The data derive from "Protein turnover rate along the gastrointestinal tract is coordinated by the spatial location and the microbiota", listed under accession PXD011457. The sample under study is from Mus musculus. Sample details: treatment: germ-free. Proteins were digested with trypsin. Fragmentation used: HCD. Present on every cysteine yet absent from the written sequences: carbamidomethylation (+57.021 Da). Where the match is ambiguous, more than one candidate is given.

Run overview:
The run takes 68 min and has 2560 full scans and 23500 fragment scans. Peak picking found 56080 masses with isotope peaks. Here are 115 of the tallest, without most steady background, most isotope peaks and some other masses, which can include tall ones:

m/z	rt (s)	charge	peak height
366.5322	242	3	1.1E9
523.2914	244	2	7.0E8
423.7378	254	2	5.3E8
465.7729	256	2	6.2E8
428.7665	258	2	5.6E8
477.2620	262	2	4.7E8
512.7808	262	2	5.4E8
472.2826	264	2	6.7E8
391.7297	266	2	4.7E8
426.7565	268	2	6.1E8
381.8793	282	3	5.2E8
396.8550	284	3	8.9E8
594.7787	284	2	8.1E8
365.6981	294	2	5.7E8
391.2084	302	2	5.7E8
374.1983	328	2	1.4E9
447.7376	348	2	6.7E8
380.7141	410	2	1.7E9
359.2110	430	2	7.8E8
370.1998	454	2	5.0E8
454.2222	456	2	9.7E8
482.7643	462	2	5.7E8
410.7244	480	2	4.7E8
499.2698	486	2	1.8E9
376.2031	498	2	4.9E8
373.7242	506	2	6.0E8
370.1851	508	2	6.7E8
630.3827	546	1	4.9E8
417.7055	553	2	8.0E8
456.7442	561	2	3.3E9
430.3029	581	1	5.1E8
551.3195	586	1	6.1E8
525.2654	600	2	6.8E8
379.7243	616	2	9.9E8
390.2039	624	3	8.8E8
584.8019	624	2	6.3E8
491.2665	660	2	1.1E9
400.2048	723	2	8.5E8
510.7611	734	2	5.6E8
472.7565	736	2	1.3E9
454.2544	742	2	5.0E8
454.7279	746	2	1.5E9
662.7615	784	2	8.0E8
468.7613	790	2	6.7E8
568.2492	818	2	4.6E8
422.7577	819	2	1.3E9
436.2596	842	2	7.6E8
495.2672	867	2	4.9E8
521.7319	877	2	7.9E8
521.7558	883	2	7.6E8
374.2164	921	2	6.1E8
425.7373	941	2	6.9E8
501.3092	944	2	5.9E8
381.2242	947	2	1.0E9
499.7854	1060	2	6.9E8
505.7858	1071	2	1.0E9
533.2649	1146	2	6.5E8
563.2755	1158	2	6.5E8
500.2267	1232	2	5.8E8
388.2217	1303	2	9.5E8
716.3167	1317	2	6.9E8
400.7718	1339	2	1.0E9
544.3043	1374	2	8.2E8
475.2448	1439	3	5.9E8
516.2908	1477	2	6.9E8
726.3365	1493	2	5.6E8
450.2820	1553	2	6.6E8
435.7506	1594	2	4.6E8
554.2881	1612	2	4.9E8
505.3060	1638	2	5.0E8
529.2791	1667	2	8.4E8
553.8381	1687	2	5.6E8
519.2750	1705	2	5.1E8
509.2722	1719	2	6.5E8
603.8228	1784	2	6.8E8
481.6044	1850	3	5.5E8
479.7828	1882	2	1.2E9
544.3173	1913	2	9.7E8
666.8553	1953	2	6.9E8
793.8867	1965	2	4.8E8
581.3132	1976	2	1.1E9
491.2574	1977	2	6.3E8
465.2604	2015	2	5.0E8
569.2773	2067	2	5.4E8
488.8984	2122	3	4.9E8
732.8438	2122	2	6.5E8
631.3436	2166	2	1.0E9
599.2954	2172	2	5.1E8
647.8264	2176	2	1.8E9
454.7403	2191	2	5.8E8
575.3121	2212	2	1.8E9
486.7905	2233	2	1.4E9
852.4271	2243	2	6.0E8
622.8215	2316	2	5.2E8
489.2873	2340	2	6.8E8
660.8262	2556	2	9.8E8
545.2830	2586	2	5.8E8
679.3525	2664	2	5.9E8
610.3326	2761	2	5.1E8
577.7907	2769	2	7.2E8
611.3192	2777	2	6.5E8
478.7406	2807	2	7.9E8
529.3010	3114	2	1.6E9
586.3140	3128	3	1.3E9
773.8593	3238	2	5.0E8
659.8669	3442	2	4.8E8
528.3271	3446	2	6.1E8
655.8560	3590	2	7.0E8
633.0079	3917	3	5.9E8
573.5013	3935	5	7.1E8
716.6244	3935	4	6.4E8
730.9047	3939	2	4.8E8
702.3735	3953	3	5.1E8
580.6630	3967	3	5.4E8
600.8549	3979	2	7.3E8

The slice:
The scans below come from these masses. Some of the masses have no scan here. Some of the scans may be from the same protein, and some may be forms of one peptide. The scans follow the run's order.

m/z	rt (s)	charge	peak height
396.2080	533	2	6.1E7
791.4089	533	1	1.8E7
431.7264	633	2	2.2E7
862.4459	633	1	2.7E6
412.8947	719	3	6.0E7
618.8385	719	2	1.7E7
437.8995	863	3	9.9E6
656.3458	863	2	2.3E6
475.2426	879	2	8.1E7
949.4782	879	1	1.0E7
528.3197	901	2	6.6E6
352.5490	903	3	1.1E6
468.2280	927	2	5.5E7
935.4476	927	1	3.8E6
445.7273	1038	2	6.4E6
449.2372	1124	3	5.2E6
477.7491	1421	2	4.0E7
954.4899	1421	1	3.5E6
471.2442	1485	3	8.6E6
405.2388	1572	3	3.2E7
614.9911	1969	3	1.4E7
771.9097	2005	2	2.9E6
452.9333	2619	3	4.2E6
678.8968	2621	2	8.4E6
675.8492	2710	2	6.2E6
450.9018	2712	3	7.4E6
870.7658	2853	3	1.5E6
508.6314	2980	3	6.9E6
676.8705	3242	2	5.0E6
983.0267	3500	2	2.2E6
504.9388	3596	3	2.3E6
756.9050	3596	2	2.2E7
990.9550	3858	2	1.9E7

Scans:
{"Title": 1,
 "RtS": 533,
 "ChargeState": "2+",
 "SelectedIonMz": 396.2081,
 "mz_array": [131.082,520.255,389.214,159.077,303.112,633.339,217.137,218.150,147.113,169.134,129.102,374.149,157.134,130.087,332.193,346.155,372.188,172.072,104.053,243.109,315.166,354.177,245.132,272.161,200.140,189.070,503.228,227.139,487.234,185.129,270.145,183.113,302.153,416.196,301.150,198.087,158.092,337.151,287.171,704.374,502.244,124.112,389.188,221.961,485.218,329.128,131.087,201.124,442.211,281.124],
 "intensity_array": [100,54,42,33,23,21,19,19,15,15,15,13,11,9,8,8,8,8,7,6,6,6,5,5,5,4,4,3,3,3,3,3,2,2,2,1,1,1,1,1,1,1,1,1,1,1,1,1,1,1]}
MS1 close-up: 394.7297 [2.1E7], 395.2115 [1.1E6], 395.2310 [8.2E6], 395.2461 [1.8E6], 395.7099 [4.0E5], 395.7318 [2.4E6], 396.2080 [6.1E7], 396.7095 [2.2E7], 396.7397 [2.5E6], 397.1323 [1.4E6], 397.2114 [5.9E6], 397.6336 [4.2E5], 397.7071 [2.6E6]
Fragment annotation:
imm M 104.053
y1-H2O 129.102
y1-NH3 130.087
a2 131.082
y1 147.113
int AI-CO 157.134
b2 159.077
int GN 172.072
int AI 185.129
int MG 189.070
y2-H2O 200.140
y2-NH3 201.124
int IM-CO 217.137
y2 218.150
int GNA 243.109
int IM 245.132
b3 272.161
int IMG 302.153
int MGN 303.112
y3-NH3 315.166
y3 332.193
y4-NH3 372.188
int MGNA 374.149
y4 389.214
int IMGN 416.196
b5-H2O 442.211
y5-NH3 503.228
y5 520.255
y6 633.339
y7 704.374
Top candidate: SAIMGNAK - near certain
Source protein: Hemoglobin subunit beta-1 (Hbb-b1, P02088) (or a close relative)

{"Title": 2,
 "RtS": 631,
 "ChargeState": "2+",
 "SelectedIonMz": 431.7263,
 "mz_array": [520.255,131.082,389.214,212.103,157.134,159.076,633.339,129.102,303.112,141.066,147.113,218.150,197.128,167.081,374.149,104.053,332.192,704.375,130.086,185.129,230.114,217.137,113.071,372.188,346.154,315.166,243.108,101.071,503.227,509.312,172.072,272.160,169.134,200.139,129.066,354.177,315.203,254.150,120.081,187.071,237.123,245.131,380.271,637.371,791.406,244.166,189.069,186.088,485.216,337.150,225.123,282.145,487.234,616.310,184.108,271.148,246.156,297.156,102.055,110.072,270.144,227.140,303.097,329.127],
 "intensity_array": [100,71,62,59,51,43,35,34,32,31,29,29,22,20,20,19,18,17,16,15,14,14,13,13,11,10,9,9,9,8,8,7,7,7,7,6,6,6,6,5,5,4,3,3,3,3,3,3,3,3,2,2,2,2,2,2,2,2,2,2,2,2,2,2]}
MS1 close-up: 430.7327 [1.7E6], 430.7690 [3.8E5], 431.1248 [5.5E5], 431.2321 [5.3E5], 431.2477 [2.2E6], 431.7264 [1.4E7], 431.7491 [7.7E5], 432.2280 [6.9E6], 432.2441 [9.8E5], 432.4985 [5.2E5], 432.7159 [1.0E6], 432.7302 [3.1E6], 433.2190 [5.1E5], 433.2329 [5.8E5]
Relative to scan 1, the neutral mass is about 71.04 Da heavier. Shared peaks include that scan's y1, y2, y3, y4, y5, y6 and y7. Moved by the same mass: scan 1's b2 to 230.114 (b3 here).
Fragment annotation:
imm M 104.053
y1-H2O 129.102
y1-NH3 130.086
a2 131.082
b2-H2O 141.066
y1 147.113
int AI-CO 157.134
b2 159.076
int GN 172.072
int AI 185.129
int NA 186.088
int MG 189.069
y2-H2O 200.139
b3-H2O 212.103
int IM-CO 217.137
y2 218.150
b3 230.114
int GNA 243.108
int IM 245.131
int SAI-H2O 254.150
int SAI 272.160
int MGN 303.112
y3-NH3 315.166
y3 332.192
y4-NH3 372.188
int MGNA 374.149
y4 389.214
y5-NH3 503.227
y5 520.255
y6-NH3 616.310
y6 633.339
y7 704.375
y8 791.406
Top candidate: ASAIMGNAK - near certain
Source protein: Hemoglobin subunit beta-1 (Hbb-b1, P02088) (or a close relative)

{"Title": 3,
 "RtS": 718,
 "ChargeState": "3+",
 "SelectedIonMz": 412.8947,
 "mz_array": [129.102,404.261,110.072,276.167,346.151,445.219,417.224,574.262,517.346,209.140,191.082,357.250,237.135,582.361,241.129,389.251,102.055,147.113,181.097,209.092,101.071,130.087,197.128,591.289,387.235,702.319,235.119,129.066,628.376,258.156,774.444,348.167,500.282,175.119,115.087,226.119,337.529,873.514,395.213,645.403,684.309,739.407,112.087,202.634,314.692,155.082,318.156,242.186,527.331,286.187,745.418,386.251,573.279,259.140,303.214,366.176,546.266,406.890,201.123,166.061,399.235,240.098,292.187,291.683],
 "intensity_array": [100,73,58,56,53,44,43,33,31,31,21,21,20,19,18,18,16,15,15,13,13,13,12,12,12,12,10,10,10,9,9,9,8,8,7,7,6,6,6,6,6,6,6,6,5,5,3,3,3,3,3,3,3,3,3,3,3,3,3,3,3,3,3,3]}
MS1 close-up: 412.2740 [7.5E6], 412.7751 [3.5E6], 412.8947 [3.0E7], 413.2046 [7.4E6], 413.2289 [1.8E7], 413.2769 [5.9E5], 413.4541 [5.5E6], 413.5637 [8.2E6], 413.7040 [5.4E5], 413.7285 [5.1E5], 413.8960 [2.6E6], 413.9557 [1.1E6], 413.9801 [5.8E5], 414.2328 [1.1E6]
Fragment annotation:
imm Q 101.071
a1 102.055
imm H 110.072
imm R-NH3 112.087
y1-H2O 129.102
y1-NH3 130.087
y1 147.113
y3²⁺ 202.634
b2-H2O 209.092
int HV-CO 209.140
int PH 235.119
int HV 237.135
int TR 258.156
y2-NH3 286.187
y2 303.214
y5-NH3²⁺ 314.692
y8³⁺ 337.529
b3-H2O 346.151
int HVE-H2O 348.167
int HVE 366.176
y3-H2O 386.251
y3-NH3 387.235
y3 404.261
p-H2O³⁺ 406.890
b4-H2O 445.219
y4 517.346
b5-H2O 574.262
int PHVEQ 591.289
y5-NH3 628.376
y5 645.403
b6-H2O 702.319
y6 774.444
y7 873.514
Top candidate: EPHVEQITRK - near certain
Source protein: Peroxynitrite isomerase THAP4 (Thap4, Q6P3Z3)

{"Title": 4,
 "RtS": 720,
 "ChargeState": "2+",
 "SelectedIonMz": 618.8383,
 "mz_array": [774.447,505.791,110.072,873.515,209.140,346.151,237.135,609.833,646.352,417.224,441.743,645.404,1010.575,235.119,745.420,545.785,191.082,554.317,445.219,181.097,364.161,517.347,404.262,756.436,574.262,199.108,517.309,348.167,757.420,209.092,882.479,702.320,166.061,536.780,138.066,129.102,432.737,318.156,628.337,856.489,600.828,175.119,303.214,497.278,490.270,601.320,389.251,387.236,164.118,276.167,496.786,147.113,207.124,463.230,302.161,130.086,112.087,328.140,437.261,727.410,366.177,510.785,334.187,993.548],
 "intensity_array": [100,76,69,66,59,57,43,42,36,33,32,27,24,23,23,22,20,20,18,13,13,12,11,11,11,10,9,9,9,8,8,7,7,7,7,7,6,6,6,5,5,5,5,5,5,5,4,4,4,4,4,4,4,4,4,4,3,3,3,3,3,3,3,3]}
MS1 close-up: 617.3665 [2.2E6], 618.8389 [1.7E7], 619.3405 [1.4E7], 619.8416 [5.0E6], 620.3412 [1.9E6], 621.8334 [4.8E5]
Same neutral mass as scan 3, in a different charge state and at about the same time. The peaks in common include that scan's y1, y2, y3, y4, y5, y6 and y7.
Fragment annotation:
imm H 110.072
imm R-NH3 112.087
y1-H2O 129.102
y1-NH3 130.086
y1 147.113
a2 199.108
int PH-CO 207.124
b2-H2O 209.092
int HV-CO 209.140
int PH 235.119
int HV 237.135
y2 303.214
int PHV 334.187
b3-H2O 346.151
int HVE-H2O 348.167
b3 364.161
int HVE 366.177
y3-NH3 387.236
y3 404.262
y7²⁺ 437.261
b4-H2O 445.219
b4 463.230
y8-H2O²⁺ 496.786
y8-NH3²⁺ 497.278
y8²⁺ 505.791
y4 517.347
b9-H2O²⁺ 536.780
b9²⁺ 545.785
y9²⁺ 554.317
b5-H2O 574.262
p-H2O²⁺ 609.833
y5 645.404
b6-H2O 702.320
y6-H2O 756.436
y6-NH3 757.420
y6 774.447
y7-NH3 856.489
y7 873.515
y8-NH3 993.548
y8 1010.575
Top candidate: EPHVEQITRK - near certain
Source protein: Peroxynitrite isomerase THAP4 (Thap4, Q6P3Z3)

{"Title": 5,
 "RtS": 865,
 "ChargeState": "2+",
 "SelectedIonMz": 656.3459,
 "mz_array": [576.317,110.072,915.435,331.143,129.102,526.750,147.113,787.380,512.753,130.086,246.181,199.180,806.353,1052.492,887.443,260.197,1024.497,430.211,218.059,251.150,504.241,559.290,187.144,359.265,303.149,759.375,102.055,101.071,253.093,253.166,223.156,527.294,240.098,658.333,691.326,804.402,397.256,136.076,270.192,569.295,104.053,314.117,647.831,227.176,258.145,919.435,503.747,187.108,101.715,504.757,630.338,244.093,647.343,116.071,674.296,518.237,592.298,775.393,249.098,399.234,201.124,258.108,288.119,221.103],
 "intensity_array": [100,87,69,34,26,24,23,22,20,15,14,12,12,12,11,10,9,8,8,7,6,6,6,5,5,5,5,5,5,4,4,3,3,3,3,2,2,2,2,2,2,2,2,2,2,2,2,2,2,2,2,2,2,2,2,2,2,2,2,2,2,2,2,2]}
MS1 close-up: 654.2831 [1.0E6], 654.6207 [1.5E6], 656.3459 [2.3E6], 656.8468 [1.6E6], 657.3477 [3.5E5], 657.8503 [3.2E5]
Fragment annotation:
imm Q 101.071
imm E 102.055
imm M 104.053
imm H 110.072
y1-H2O 129.102
y1-NH3 130.086
y1 147.113
int HL-CO 223.156
int EQ-H2O 240.098
int HL 251.150
b2-NH3 253.166
int EQ 258.108
y2 260.197
b2 270.192
y3 397.256
b3 399.234
b8-NH3²⁺ 518.237
b8²⁺ 526.750
b4 527.294
a5 630.338
p-H2O²⁺ 647.343
p-NH3²⁺ 647.831
b5 658.333
b6 787.380
a7 887.443
b7 915.435
y8-H2O 1024.497
b8 1052.492
Top candidate: LREQMEQHLK - near certain
Source protein: Medium-chain acyl-CoA ligase ACSF2, mitochondrial (Acsf2, Q8VCW8)

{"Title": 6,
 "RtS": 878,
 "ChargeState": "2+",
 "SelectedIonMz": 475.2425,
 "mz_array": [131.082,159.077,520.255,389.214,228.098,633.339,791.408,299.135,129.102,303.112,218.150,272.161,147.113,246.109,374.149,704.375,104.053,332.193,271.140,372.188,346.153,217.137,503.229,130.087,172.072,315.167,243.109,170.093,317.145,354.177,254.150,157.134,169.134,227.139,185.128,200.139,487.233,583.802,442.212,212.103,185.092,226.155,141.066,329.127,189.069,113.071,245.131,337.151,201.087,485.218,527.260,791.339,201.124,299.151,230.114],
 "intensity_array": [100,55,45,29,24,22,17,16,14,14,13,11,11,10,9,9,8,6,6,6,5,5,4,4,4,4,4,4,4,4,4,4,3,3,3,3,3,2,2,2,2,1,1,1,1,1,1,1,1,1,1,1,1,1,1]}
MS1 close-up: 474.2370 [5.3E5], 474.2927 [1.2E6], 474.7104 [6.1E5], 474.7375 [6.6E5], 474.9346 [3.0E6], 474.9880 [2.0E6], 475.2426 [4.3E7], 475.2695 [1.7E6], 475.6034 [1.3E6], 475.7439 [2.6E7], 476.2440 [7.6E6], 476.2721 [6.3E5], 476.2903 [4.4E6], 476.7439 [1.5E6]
Against scan 2, the neutral mass is about 87.03 Da heavier. Recurring here: scan 2's y1, y2, y3, y4, y5, y6, y7 and y8. Shifted by that mass: that scan's b2 to 246.109 (b3 here), b3 to 317.145 (b4 here).
Fragment annotation:
imm M 104.053
y1-H2O 129.102
y1-NH3 130.087
a2 131.082
b2-H2O 141.066
y1 147.113
int AI-CO 157.134
b2 159.077
int GN 172.072
int AI 185.128
int MG 189.069
y2-H2O 200.139
y2-NH3 201.124
int ASA-H2O 212.103
int IM-CO 217.137
y2 218.150
b3-H2O 228.098
int ASA 230.114
int GNA 243.109
int IM 245.131
b3 246.109
int SAI-H2O 254.150
int SAI 272.161
b4-H2O 299.135
int MGN 303.112
y3-NH3 315.167
b4 317.145
y3 332.193
y4-NH3 372.188
int MGNA 374.149
y4 389.214
y5-NH3 503.229
y5 520.255
y6 633.339
y7 704.375
y8 791.408
Top candidate: SASAIMGNAK - near certain
Source protein: Hemoglobin subunit beta-1 (Hbb-b1, P02088) (or a close relative)

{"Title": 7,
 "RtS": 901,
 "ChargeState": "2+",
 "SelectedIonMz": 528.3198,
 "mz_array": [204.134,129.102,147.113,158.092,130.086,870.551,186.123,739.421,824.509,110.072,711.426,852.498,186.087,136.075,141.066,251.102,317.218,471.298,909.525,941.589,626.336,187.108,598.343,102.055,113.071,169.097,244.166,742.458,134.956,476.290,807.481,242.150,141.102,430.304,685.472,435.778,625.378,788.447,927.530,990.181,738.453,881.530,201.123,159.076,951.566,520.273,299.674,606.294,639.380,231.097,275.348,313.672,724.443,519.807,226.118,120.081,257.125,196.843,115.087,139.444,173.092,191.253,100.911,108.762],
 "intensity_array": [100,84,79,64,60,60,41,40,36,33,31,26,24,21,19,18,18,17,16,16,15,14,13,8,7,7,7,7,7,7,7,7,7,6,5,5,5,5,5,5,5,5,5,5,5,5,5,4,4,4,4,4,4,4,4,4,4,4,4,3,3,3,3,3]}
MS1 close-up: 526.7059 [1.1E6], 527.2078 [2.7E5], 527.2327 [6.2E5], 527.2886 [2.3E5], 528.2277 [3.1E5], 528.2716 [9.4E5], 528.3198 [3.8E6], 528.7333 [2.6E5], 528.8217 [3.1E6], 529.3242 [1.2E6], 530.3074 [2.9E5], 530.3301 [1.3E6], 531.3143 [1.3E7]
Fragment annotation:
y1-H2O 129.102
y1-NH3 130.086
y1 147.113
a2 158.092
b2 186.087
y2-H2O 186.123
y2-NH3 187.108
y2 204.134
int AGQ 257.125
b6²⁺ 313.672
y3 317.218
y4 430.304
y8²⁺ 435.778
y9²⁺ 471.298
p-NH3²⁺ 519.807
a6 598.343
b6 626.336
y6 685.472
a7 711.426
b7 739.421
a8 824.509
b8 852.498
y8 870.551
a9 881.530
b9 909.525
y9 941.589
Top candidate: NAGQRVLLGK - near certain
Source protein: Rhophilin-2 (Rhpn2, Q8BWR8)

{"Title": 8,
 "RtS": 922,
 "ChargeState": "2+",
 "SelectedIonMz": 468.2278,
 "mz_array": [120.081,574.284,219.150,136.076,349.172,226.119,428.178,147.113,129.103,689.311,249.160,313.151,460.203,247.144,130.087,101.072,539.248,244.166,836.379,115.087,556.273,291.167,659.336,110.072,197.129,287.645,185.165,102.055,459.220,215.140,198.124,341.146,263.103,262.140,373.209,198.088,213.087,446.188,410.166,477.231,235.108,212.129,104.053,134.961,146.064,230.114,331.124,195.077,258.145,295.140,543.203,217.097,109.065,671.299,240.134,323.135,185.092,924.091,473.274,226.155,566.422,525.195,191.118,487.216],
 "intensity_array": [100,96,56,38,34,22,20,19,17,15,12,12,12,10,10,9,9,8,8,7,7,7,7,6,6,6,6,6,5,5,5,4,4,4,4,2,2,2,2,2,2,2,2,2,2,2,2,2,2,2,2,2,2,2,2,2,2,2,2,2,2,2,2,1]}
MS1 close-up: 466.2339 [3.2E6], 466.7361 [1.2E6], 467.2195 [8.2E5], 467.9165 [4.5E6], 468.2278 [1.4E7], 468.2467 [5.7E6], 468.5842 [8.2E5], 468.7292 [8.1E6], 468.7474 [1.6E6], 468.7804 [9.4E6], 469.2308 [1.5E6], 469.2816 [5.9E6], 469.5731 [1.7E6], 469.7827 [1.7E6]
Fragment annotation:
imm Q 101.072
imm F 120.081
y1-H2O 129.103
y1-NH3 130.087
y1 147.113
int DP-CO 185.092
int PQ-CO 198.124
int DP 213.087
a2 219.150
int PQ 226.119
y4-H2O²⁺ 230.114
int FD-CO 235.108
b2 247.144
y2 262.140
int FD 263.103
y5²⁺ 287.645
int PQS-H2O 295.140
int PQS 313.151
int QSD 331.124
int DPQ 341.146
y3 349.172
int DPQS 428.178
b4 459.220
y4-NH3 460.203
y4 477.231
y5-H2O 556.273
y5 574.284
y6-H2O 671.299
y6 689.311
y7 836.379
Top candidate: VFDPQSDK - near certain
Source protein: Actin-related protein 2/3 complex subunit 3 (Arpc3, Q9JM76)

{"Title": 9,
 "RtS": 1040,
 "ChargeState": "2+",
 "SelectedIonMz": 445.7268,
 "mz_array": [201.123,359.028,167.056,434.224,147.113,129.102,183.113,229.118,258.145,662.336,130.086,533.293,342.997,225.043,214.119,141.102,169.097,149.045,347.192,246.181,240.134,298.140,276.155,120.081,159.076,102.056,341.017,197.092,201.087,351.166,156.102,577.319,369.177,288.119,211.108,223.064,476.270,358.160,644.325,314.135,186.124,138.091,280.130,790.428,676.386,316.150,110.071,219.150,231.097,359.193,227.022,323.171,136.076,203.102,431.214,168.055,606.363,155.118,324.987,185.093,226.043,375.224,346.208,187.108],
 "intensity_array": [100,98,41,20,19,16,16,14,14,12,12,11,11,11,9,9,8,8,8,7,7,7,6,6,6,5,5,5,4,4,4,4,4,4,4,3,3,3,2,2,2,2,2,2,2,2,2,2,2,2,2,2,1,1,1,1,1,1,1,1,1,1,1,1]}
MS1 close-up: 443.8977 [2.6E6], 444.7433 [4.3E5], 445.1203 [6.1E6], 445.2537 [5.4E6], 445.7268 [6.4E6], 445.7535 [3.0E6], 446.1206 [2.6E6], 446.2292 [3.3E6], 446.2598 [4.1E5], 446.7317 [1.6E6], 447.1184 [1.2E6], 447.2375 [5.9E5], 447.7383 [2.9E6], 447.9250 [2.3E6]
Fragment annotation:
imm E 102.056
y1-H2O 129.102
y1-NH3 130.086
y1 147.113
a2 201.123
b2-H2O 211.108
b2 229.118
y2-H2O 258.145
y2 276.155
int SAE 288.119
int EVS-H2O 298.140
int EVS 316.150
y3 347.192
b3 358.160
y4 434.224
y5 533.293
y6-H2O 644.325
y6 662.336
Top candidate: DLEVSAEK - near certain
Source protein: BAG family molecular chaperone regulator 1 (Bag1, Q60739)

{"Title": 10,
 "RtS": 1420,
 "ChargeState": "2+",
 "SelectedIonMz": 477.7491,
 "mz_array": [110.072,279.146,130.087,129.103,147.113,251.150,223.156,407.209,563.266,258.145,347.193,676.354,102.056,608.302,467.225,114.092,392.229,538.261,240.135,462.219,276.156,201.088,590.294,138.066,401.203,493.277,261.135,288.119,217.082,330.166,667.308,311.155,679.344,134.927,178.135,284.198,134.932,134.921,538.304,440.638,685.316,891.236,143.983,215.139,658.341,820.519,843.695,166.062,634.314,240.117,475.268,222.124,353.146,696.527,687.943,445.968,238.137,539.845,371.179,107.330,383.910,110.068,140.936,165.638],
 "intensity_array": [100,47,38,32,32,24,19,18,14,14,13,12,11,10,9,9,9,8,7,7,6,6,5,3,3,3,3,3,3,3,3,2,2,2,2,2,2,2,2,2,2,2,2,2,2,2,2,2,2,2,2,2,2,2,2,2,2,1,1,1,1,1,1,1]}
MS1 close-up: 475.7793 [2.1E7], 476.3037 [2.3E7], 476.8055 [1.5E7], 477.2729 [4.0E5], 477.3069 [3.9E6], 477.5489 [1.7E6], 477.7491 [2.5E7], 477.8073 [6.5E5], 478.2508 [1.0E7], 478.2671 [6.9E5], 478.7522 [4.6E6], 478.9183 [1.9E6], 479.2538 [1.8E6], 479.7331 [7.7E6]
Fragment annotation:
imm E 102.056
imm H 110.072
a1 114.092
y1-H2O 129.103
y1-NH3 130.087
y1 147.113
int AE 201.088
int LT 215.139
int TD 217.082
b4-H2O²⁺ 238.137
a2 251.150
y2-H2O 258.145
b2-H2O 261.135
y2 276.156
b2 279.146
int TDA 288.119
y3-NH3 330.166
y3 347.193
b3 392.229
int LTDA 401.203
y7²⁺ 407.209
y4 462.219
int HLTD 467.225
b4-H2O 475.268
b4 493.277
y5 563.266
b5-H2O 590.294
b5 608.302
y6-H2O 658.341
y6 676.354
b6 679.344
Top candidate: [Acetyl]-VHLTDAEK - near certain
Source protein: Hemoglobin subunit beta-1 (Hbb-b1, P02088) (or a close relative)

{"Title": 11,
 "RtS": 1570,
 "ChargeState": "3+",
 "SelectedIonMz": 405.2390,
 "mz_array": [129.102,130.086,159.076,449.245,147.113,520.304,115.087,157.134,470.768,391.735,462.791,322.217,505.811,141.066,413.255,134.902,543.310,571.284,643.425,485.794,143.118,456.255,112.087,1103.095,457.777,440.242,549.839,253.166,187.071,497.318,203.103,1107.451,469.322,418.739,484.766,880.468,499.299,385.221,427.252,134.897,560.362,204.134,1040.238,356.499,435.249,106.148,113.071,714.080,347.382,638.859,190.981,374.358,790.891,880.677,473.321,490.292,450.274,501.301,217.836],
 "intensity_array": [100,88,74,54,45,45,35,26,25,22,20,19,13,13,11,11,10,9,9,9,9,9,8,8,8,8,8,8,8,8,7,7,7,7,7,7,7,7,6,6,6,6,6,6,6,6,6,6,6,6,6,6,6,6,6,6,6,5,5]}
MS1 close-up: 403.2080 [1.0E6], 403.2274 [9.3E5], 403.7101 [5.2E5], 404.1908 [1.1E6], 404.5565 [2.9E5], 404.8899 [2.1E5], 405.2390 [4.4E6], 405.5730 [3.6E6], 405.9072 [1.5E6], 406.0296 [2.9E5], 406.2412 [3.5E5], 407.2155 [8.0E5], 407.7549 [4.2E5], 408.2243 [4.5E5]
Fragment annotation:
imm R-NH3 112.087
y1-H2O 129.102
y1-NH3 130.086
y1 147.113
a2 159.076
b2 187.071
y6²⁺ 322.217
int IRD 385.221
b8-H2O²⁺ 440.242
b8²⁺ 449.245
b4 456.255
y8²⁺ 457.777
y4 473.321
b9²⁺ 484.766
y9-NH3²⁺ 505.811
y10²⁺ 549.839
b5 571.284
y6 643.425
b8-NH3 880.468
Top candidate: DAIRDGLRAVK - likely / DALRDGLRAVK - long shot
Source protein: T-complex protein 1 subunit zeta (Cct6a, P80317) (or a close relative)

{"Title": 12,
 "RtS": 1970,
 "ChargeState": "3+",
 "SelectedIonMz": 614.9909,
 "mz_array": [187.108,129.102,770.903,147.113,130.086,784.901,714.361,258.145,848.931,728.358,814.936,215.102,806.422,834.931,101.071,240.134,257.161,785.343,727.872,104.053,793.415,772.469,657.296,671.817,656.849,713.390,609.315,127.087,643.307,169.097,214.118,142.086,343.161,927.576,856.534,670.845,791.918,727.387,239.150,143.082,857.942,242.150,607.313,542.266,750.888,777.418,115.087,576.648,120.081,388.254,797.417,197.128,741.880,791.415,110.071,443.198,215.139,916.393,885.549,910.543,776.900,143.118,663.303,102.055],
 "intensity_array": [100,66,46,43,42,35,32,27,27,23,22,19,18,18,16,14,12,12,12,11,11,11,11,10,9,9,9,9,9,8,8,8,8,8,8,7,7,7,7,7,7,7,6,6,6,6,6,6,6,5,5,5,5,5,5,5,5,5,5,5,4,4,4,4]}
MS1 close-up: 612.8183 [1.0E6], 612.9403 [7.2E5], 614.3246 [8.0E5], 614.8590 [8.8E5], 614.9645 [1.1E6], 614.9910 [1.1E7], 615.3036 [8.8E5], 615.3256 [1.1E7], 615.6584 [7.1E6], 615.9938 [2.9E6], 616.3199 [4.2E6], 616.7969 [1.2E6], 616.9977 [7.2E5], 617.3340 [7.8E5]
Fragment annotation:
imm Q 101.071
imm M 104.053
int AA-CO 115.087
y1-H2O 129.102
y1-NH3 130.086
int AA 143.082
y1 147.113
a2 187.108
int AAA 214.118
b2 215.102
int LQ 242.150
y2-H2O 257.161
y2-NH3 258.145
y3 388.254
int GNRD 443.198
b5 542.266
y16³⁺ 576.648
p-NH3³⁺ 609.315
b12²⁺ 643.307
b6 657.296
b13-NH3²⁺ 663.303
b13²⁺ 671.817
b14²⁺ 728.358
y14-H2O²⁺ 777.418
b15²⁺ 784.901
y15-NH3²⁺ 806.422
y15²⁺ 814.936
b16²⁺ 848.931
y8 856.534
y9-NH3 910.543
b8 916.393
y9 927.576
Top candidate: DVGNRDQMAAARGILQK - near certain
Source protein: Catenin alpha-1 (Ctnna1, P26231)

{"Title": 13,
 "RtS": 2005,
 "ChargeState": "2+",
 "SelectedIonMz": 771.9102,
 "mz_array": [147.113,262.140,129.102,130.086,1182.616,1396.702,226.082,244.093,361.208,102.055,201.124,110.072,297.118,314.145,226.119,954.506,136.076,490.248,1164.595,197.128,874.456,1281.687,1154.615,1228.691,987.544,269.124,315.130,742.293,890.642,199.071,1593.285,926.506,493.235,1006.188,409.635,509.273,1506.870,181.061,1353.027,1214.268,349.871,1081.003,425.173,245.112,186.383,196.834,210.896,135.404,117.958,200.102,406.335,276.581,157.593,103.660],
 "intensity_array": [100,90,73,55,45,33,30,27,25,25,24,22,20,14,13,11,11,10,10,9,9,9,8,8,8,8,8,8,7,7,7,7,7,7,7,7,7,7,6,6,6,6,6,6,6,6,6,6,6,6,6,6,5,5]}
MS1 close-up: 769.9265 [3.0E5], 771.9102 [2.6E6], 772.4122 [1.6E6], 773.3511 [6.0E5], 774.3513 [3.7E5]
Fragment annotation:
a1 102.055
y1-H2O 129.102
y1-NH3 130.086
y1 147.113
int AQ 200.102
b2-H2O 226.082
b2 244.093
y2-NH3 245.112
y2 262.140
b3-H2O 297.118
int NAQ 314.145
b3 315.130
y3 361.208
b4-H2O 425.173
y4 490.248
y7 874.456
a8 926.506
b8 954.506
y8 987.544
a10 1154.615
b10-H2O 1164.595
b10 1182.616
y10 1228.691
b11 1281.687
b12 1396.702
Top candidate: ENAQIIREVEVDK - near certain
Source protein: Guanine nucleotide-binding protein subunit alpha-14 (Gna14, P30677)

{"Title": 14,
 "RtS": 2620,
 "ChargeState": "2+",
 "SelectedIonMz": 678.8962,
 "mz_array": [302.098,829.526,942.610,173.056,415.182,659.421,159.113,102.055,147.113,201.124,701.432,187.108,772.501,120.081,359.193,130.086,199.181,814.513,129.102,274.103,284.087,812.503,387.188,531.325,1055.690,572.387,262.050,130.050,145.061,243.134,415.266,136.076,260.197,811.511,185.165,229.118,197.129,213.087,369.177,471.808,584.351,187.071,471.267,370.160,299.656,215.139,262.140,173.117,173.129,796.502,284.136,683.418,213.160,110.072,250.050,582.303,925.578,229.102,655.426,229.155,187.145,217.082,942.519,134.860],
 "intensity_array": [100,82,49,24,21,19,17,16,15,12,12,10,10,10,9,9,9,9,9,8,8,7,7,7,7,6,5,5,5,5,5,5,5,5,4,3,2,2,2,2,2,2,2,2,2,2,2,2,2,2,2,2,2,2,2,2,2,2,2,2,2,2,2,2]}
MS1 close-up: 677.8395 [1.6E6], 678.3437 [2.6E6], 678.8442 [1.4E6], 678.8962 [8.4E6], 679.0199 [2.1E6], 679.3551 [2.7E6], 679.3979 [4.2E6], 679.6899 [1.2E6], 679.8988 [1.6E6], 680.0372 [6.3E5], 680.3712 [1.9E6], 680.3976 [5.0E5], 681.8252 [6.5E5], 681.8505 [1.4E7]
Fragment annotation:
imm E 102.055
y1-H2O 129.102
y1-NH3 130.086
a2 145.061
y1 147.113
b2 173.056
int LS-CO 173.129
int VL-CO 185.165
int GE 187.071
int LS 201.124
int VL 213.160
int EI-CO 215.139
int EI 243.134
y2 260.197
a3 274.103
b3-H2O 284.087
b3 302.098
a4 387.188
b4 415.182
y8²⁺ 415.266
y9²⁺ 471.808
y5 572.387
y6 659.421
y7 772.501
y8-H2O 811.511
y8-NH3 812.503
y8 829.526
y9-NH3 925.578
y9 942.610
y10 1055.690
Top candidate: DGEIIGLSGRVLK - near certain
Source protein: Tripeptidyl-peptidase 2 (Tpp2, Q64514)

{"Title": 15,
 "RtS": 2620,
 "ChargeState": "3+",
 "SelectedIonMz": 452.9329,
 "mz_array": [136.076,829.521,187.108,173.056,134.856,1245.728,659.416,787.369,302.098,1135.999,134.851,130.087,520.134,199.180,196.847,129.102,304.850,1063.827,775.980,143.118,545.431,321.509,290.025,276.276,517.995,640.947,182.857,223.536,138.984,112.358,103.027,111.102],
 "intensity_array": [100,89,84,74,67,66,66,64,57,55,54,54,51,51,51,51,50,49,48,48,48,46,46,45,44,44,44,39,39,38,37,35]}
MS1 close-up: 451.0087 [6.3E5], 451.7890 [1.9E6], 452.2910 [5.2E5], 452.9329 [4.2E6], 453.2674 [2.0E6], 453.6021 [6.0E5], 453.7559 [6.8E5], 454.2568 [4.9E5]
Same neutral mass as scan 14, at another charge and at about the same time. Recurring here: scan 14's b2, b3, y6 and y8.
Fragment annotation:
y1-H2O 129.102
y1-NH3 130.087
b2 173.056
b3 302.098
y6 659.416
y8 829.521
Top candidate: DGEIIGLSGRVLK - very likely
Source protein: Tripeptidyl-peptidase 2 (Tpp2, Q64514)

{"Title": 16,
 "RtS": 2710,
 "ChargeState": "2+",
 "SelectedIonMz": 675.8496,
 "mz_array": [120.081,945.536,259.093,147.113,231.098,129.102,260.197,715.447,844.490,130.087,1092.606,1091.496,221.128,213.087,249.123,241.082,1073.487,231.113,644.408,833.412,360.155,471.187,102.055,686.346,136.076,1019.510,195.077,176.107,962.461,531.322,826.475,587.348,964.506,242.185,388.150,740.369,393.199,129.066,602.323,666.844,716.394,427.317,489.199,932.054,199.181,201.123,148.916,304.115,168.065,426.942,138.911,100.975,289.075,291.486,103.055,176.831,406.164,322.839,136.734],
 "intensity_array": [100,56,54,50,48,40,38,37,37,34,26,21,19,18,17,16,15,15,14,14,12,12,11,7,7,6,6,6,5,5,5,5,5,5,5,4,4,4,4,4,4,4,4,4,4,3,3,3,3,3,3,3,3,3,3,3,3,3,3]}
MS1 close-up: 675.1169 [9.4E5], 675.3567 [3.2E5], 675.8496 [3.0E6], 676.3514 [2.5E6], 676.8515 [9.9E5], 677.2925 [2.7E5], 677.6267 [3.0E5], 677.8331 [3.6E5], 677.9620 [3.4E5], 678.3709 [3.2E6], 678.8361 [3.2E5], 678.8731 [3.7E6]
Fragment annotation:
a1 102.055
imm F 120.081
y1-H2O 129.102
y1-NH3 130.087
y1 147.113
int FT-CO 221.128
a2 231.098
int FT-H2O 231.113
b2-H2O 241.082
y2-H2O 242.185
int FT 249.123
b2 259.093
y2 260.197
b3-H2O 388.150
b3 406.164
b4-H2O 489.199
y4 531.322
y10-H2O²⁺ 602.323
y5 644.408
p-H2O²⁺ 666.844
y6 715.447
y7-H2O 826.475
y7 844.490
y8 945.536
b9-H2O 1073.487
b9 1091.496
y9 1092.606
Top candidate: EEFTEALRDLK - near certain
Source protein: Tripeptidyl-peptidase 2 (Tpp2, Q64514)

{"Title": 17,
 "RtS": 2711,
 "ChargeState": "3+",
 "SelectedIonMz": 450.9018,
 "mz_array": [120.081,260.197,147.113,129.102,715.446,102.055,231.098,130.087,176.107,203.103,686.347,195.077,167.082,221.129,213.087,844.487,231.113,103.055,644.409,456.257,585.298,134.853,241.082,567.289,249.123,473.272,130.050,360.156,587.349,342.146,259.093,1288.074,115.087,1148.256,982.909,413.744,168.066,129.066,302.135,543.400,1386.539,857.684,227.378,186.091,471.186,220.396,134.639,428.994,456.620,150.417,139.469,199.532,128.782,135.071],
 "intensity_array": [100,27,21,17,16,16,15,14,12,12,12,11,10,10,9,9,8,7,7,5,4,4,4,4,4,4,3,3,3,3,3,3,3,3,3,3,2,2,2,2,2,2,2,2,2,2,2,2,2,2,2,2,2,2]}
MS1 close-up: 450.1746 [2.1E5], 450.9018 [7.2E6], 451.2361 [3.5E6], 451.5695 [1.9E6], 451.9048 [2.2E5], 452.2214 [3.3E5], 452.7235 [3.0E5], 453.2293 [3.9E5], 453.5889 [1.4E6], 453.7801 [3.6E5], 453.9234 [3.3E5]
The same neutral mass as scan 16, at another charge and at about the same time. The peaks in common include scan 16's b2, y1, y2, y5, y6 and y7.
Fragment annotation:
a1 102.055
imm F 120.081
y1-H2O 129.102
y1-NH3 130.087
y1 147.113
int FT-CO 221.129
a2 231.098
int FT-H2O 231.113
b2-H2O 241.082
int FT 249.123
b2 259.093
y2 260.197
int TEA 302.135
y7-H2O²⁺ 413.744
int ALRD 456.257
y8²⁺ 473.272
y5 644.409
y6 715.446
y7 844.487
Top candidate: EEFTEALRDLK - near certain
Source protein: Tripeptidyl-peptidase 2 (Tpp2, Q64514)

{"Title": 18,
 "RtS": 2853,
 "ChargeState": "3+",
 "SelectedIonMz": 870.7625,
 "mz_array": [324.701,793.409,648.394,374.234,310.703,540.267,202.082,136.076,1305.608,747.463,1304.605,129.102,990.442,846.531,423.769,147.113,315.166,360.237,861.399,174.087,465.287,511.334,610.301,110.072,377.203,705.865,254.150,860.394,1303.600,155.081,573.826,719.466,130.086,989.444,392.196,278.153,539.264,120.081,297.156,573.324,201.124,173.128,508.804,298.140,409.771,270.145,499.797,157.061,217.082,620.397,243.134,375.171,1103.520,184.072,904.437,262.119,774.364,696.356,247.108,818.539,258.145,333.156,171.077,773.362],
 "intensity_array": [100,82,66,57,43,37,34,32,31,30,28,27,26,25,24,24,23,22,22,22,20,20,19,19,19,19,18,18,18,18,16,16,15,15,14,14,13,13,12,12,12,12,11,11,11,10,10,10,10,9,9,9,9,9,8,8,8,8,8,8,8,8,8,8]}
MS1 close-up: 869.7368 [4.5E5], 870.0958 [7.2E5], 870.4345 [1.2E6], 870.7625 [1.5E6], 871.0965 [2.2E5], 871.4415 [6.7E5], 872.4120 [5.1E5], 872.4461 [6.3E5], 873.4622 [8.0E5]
Fragment annotation:
imm H 110.072
y1-H2O 129.102
y1-NH3 130.086
imm Y 136.076
y1 147.113
int PG 155.081
int VT-CO 173.128
int VT 201.124
int SE 217.082
int PGV 254.150
y2-H2O 258.145
b6²⁺ 324.701
b7²⁺ 374.234
y3 377.203
b8²⁺ 423.769
b9-H2O²⁺ 465.287
b10-H2O²⁺ 508.804
b5 511.334
y4 540.267
b11-H2O²⁺ 573.324
b11-H2O²⁺ 13C 573.826
a6 620.397
b6 648.394
y6 696.356
a7 719.466
b7 747.463
y7 793.409
a8 818.539
b8 846.531
y8-H2O 904.437
Top candidate: AARVIHVVTSEMDNYEPGVYTEK isolated at M+2 - very likely
Source protein: Catenin alpha-1 (Ctnna1, P26231)

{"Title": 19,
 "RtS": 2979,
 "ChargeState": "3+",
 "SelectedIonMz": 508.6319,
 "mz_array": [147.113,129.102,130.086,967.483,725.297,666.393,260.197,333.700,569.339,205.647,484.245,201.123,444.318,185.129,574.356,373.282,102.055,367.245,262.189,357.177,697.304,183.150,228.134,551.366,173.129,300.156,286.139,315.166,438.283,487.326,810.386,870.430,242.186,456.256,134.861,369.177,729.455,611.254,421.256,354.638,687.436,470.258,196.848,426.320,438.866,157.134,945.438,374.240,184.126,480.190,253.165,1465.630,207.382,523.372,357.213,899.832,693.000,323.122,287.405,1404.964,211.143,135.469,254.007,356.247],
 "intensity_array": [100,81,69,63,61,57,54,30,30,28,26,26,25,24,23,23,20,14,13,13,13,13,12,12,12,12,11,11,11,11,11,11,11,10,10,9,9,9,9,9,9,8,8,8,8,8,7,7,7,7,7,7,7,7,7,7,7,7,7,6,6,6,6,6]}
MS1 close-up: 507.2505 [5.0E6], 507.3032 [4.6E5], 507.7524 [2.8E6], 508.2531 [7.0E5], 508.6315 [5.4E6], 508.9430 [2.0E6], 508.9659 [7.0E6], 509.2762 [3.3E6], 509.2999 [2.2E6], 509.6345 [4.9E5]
Fragment annotation:
imm E 102.055
y1-H2O 129.102
y1-NH3 130.086
y1 147.113
int AL-CO 157.134
a2 183.150
b3²⁺ 184.126
int AL 185.129
b2 211.143
y2-H2O 242.186
y2 260.197
int GDI 286.139
int ALD 300.156
b6²⁺ 333.700
int GDIA 357.177
b3 367.245
y3 373.282
b4-NH3 421.256
b4 438.283
y4 444.318
int RALD 456.256
b9²⁺ 484.245
a5 523.372
b5 551.366
b6 666.393
y7 729.455
b9 967.483
Top candidate: PIRALDEGDIALLK - near certain
Source protein: 26S proteasome regulatory subunit 7 (Psmc2, P46471)

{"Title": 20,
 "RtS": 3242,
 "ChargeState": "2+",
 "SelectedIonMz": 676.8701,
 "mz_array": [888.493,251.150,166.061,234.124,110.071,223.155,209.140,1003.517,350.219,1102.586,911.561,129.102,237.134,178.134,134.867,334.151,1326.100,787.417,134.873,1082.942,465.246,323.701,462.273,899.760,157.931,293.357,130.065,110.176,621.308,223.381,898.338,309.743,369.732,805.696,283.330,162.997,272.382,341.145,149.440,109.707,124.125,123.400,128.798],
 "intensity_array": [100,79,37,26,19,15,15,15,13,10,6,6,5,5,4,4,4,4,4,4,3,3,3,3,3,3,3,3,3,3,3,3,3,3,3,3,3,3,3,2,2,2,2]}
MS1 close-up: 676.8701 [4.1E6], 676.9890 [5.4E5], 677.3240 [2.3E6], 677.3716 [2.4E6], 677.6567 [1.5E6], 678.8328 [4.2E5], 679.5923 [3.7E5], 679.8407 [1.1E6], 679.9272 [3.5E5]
Fragment annotation:
imm H 110.071
int HV-CO 209.140
a2 223.155
int HV 237.134
b2 251.150
int PEN 341.145
b3 350.219
b4 465.246
y7 888.493
y8 1003.517
y9 1102.586
Top candidate: LHVDPENFRLL - likely
Source protein: Hemoglobin subunit beta-1 (Hbb-b1, P02088) (or a close relative), if the peptide is right

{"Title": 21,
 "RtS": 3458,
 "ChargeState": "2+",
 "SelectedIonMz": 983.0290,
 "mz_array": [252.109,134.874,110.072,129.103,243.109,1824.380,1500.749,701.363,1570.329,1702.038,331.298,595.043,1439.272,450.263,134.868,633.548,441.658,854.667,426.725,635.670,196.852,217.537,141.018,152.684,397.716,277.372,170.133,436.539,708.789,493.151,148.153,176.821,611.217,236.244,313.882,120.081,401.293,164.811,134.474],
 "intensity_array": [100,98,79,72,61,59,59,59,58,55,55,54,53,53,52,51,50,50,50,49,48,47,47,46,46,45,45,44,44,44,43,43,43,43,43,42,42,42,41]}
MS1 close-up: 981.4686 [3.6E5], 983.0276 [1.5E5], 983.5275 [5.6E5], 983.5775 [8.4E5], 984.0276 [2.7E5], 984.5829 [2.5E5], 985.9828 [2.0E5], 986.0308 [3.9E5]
Fragment annotation: no assignments
Top candidate: no reliable match

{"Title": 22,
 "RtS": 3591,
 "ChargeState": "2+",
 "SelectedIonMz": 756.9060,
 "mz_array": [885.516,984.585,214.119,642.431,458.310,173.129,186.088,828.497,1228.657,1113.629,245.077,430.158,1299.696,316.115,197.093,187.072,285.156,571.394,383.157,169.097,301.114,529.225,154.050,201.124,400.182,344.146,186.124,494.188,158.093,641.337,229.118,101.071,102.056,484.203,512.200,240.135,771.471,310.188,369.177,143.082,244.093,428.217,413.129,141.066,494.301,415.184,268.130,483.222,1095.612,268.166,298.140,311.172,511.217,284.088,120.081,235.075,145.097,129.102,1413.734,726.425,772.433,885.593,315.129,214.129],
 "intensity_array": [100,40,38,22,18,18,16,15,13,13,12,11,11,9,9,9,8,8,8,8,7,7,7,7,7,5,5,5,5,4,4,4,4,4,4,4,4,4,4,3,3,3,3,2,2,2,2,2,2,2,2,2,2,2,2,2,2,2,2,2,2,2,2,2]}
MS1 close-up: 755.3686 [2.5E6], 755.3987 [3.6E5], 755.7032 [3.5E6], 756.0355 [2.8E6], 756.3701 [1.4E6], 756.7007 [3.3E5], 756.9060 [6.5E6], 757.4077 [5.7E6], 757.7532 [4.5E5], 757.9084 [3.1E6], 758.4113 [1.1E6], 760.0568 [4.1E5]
Fragment annotation:
imm E 102.056
int NA-CO 158.093
int NA 186.088
a2 186.124
int AD 187.072
b2-NH3 197.093
int EV-CO 201.124
b2 214.119
int GR 214.129
int EV 229.118
int GGE 244.093
int DE 245.077
b3-NH3 268.130
b3 285.156
int NAD 301.114
int GGEA 315.129
int ADE 316.115
int DEV 344.146
b4-NH3 383.157
b4 400.182
int ADEV 415.184
int NADE 430.158
y4 458.310
b5-H2O 511.217
b5-NH3 512.200
b5 529.225
y5 571.394
y6 642.431
y7 771.471
y8 828.497
y9 885.516
y10 984.585
y11-H2O 1095.612
y11 1113.629
y12 1228.657
y13 1299.696
y14 1413.734
Top candidate: VNADEVGGEALGRLL - near certain
Source protein: a variant or close relative of Hemoglobin subunit beta-1 (Hbb-b1, P02088)

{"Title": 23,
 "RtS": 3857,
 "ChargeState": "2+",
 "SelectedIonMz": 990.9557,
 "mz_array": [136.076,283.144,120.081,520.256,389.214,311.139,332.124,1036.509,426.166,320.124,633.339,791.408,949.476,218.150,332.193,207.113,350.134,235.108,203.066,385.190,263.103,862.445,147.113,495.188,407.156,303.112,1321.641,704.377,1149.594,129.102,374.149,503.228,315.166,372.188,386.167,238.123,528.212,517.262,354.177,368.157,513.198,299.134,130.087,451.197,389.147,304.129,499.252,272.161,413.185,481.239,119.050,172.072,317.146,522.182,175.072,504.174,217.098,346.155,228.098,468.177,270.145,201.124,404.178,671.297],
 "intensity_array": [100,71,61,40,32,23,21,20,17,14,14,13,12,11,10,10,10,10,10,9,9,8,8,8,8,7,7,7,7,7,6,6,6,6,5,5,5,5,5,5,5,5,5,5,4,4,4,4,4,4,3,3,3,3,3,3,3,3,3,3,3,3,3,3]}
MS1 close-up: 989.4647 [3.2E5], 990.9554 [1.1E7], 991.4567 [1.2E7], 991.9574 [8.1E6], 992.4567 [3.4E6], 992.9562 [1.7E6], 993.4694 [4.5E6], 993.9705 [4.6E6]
Compared with scan 6, this peptide measures about 1031.43 Da heavier. Shared peaks include scan 6's y1, y2, y3, y4, y5, y6, y7 and y8.
Fragment annotation:
imm F 120.081
y1-H2O 129.102
y1-NH3 130.087
imm Y 136.076
y1 147.113
int GN 172.072
int SS 175.072
y2-NH3 201.124
int DS 203.066
int SF-CO 207.113
int SF-H2O 217.098
y2 218.150
int SF 235.108
int FD 263.103
int SAI 272.161
a2 283.144
int MGN 303.112
b2 311.139
y3-NH3 315.166
int SASA 317.146
int FGD 320.124
int FDS-H2O 332.124
y3 332.193
int FDS 350.134
y4-NH3 372.188
int MGNA 374.149
y4 389.214
int DSFG 407.156
b3 426.166
b4-H2O 495.188
y5-NH3 503.228
b4 513.198
y5 520.256
y6 633.339
y7 704.377
y8 791.408
y9 862.445
y10 949.476
y11 1036.509
y12 1149.594
y14 1321.641
Top candidate: YFDSFGDLSSASAIMGNAK - near certain
Source protein: Hemoglobin subunit beta-1 (Hbb-b1, P02088) (or a close relative)

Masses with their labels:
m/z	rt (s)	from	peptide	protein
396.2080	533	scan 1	SAIMGNAK	Hbb-b1 (or a close relative)
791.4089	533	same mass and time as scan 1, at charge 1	SAIMGNAK	Hbb-b1 (or a close relative)
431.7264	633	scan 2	ASAIMGNAK	Hbb-b1 (or a close relative)
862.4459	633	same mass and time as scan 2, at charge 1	ASAIMGNAK	Hbb-b1 (or a close relative)
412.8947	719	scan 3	EPHVEQITRK	Thap4
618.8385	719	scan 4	EPHVEQITRK	Thap4
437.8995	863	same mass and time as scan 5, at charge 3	LREQMEQHLK	Acsf2
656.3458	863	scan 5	LREQMEQHLK	Acsf2
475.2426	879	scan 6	SASAIMGNAK	Hbb-b1 (or a close relative)
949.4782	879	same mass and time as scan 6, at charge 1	SASAIMGNAK	Hbb-b1 (or a close relative)
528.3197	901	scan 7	NAGQRVLLGK	Rhpn2
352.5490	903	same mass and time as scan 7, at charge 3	NAGQRVLLGK	Rhpn2
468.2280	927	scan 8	VFDPQSDK	Arpc3
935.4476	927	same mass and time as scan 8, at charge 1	VFDPQSDK	Arpc3
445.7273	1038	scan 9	DLEVSAEK	Bag1
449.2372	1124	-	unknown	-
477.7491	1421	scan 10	[Acetyl]-VHLTDAEK	Hbb-b1 (or a close relative)
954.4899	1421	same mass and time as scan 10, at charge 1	[Acetyl]-VHLTDAEK	Hbb-b1 (or a close relative)
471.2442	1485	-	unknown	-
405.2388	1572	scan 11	DAIRDGLRAVK (I or L uncertain)	Cct6a (or a close relative)
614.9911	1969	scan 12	DVGNRDQMAAARGILQK	Ctnna1
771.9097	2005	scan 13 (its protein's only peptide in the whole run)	ENAQIIREVEVDK	Gna14 (rests on one peptide)
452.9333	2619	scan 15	DGEIIGLSGRVLK	Tpp2
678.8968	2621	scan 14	DGEIIGLSGRVLK	Tpp2
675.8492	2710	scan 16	EEFTEALRDLK	Tpp2
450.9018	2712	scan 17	EEFTEALRDLK	Tpp2
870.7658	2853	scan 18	AARVIHVVTSEMDNYEPGVYTEK isolated at M+2	Ctnna1
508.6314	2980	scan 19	PIRALDEGDIALLK	Psmc2
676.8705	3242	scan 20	LHVDPENFRLL (uncertain)	Hbb-b1 (or a close relative), if the peptide is right
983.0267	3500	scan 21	unknown	-
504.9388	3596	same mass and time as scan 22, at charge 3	VNADEVGGEALGRLL	a variant or close relative of Hbb-b1
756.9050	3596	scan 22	VNADEVGGEALGRLL	a variant or close relative of Hbb-b1
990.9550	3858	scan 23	YFDSFGDLSSASAIMGNAK	Hbb-b1 (or a close relative)

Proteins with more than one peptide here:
- Scans 1, 2, 6, 10, 22 and 23: 6 peptides of Hemoglobin subunit beta-1 (Hbb-b1, P02088) or of its close relatives. Scan 20 may belong here too.
- Scans 12 and 18: 2 peptides of Catenin alpha-1 (Ctnna1, P26231). These scans cover residues 200-216 and 549-571 of its 906 residues.
- Scans 14, 15, 16 and 17: 2 peptides of Tripeptidyl-peptidase 2 (Tpp2, Q64514). These scans cover residues 86-98 and 1032-1042 of its 1262 residues.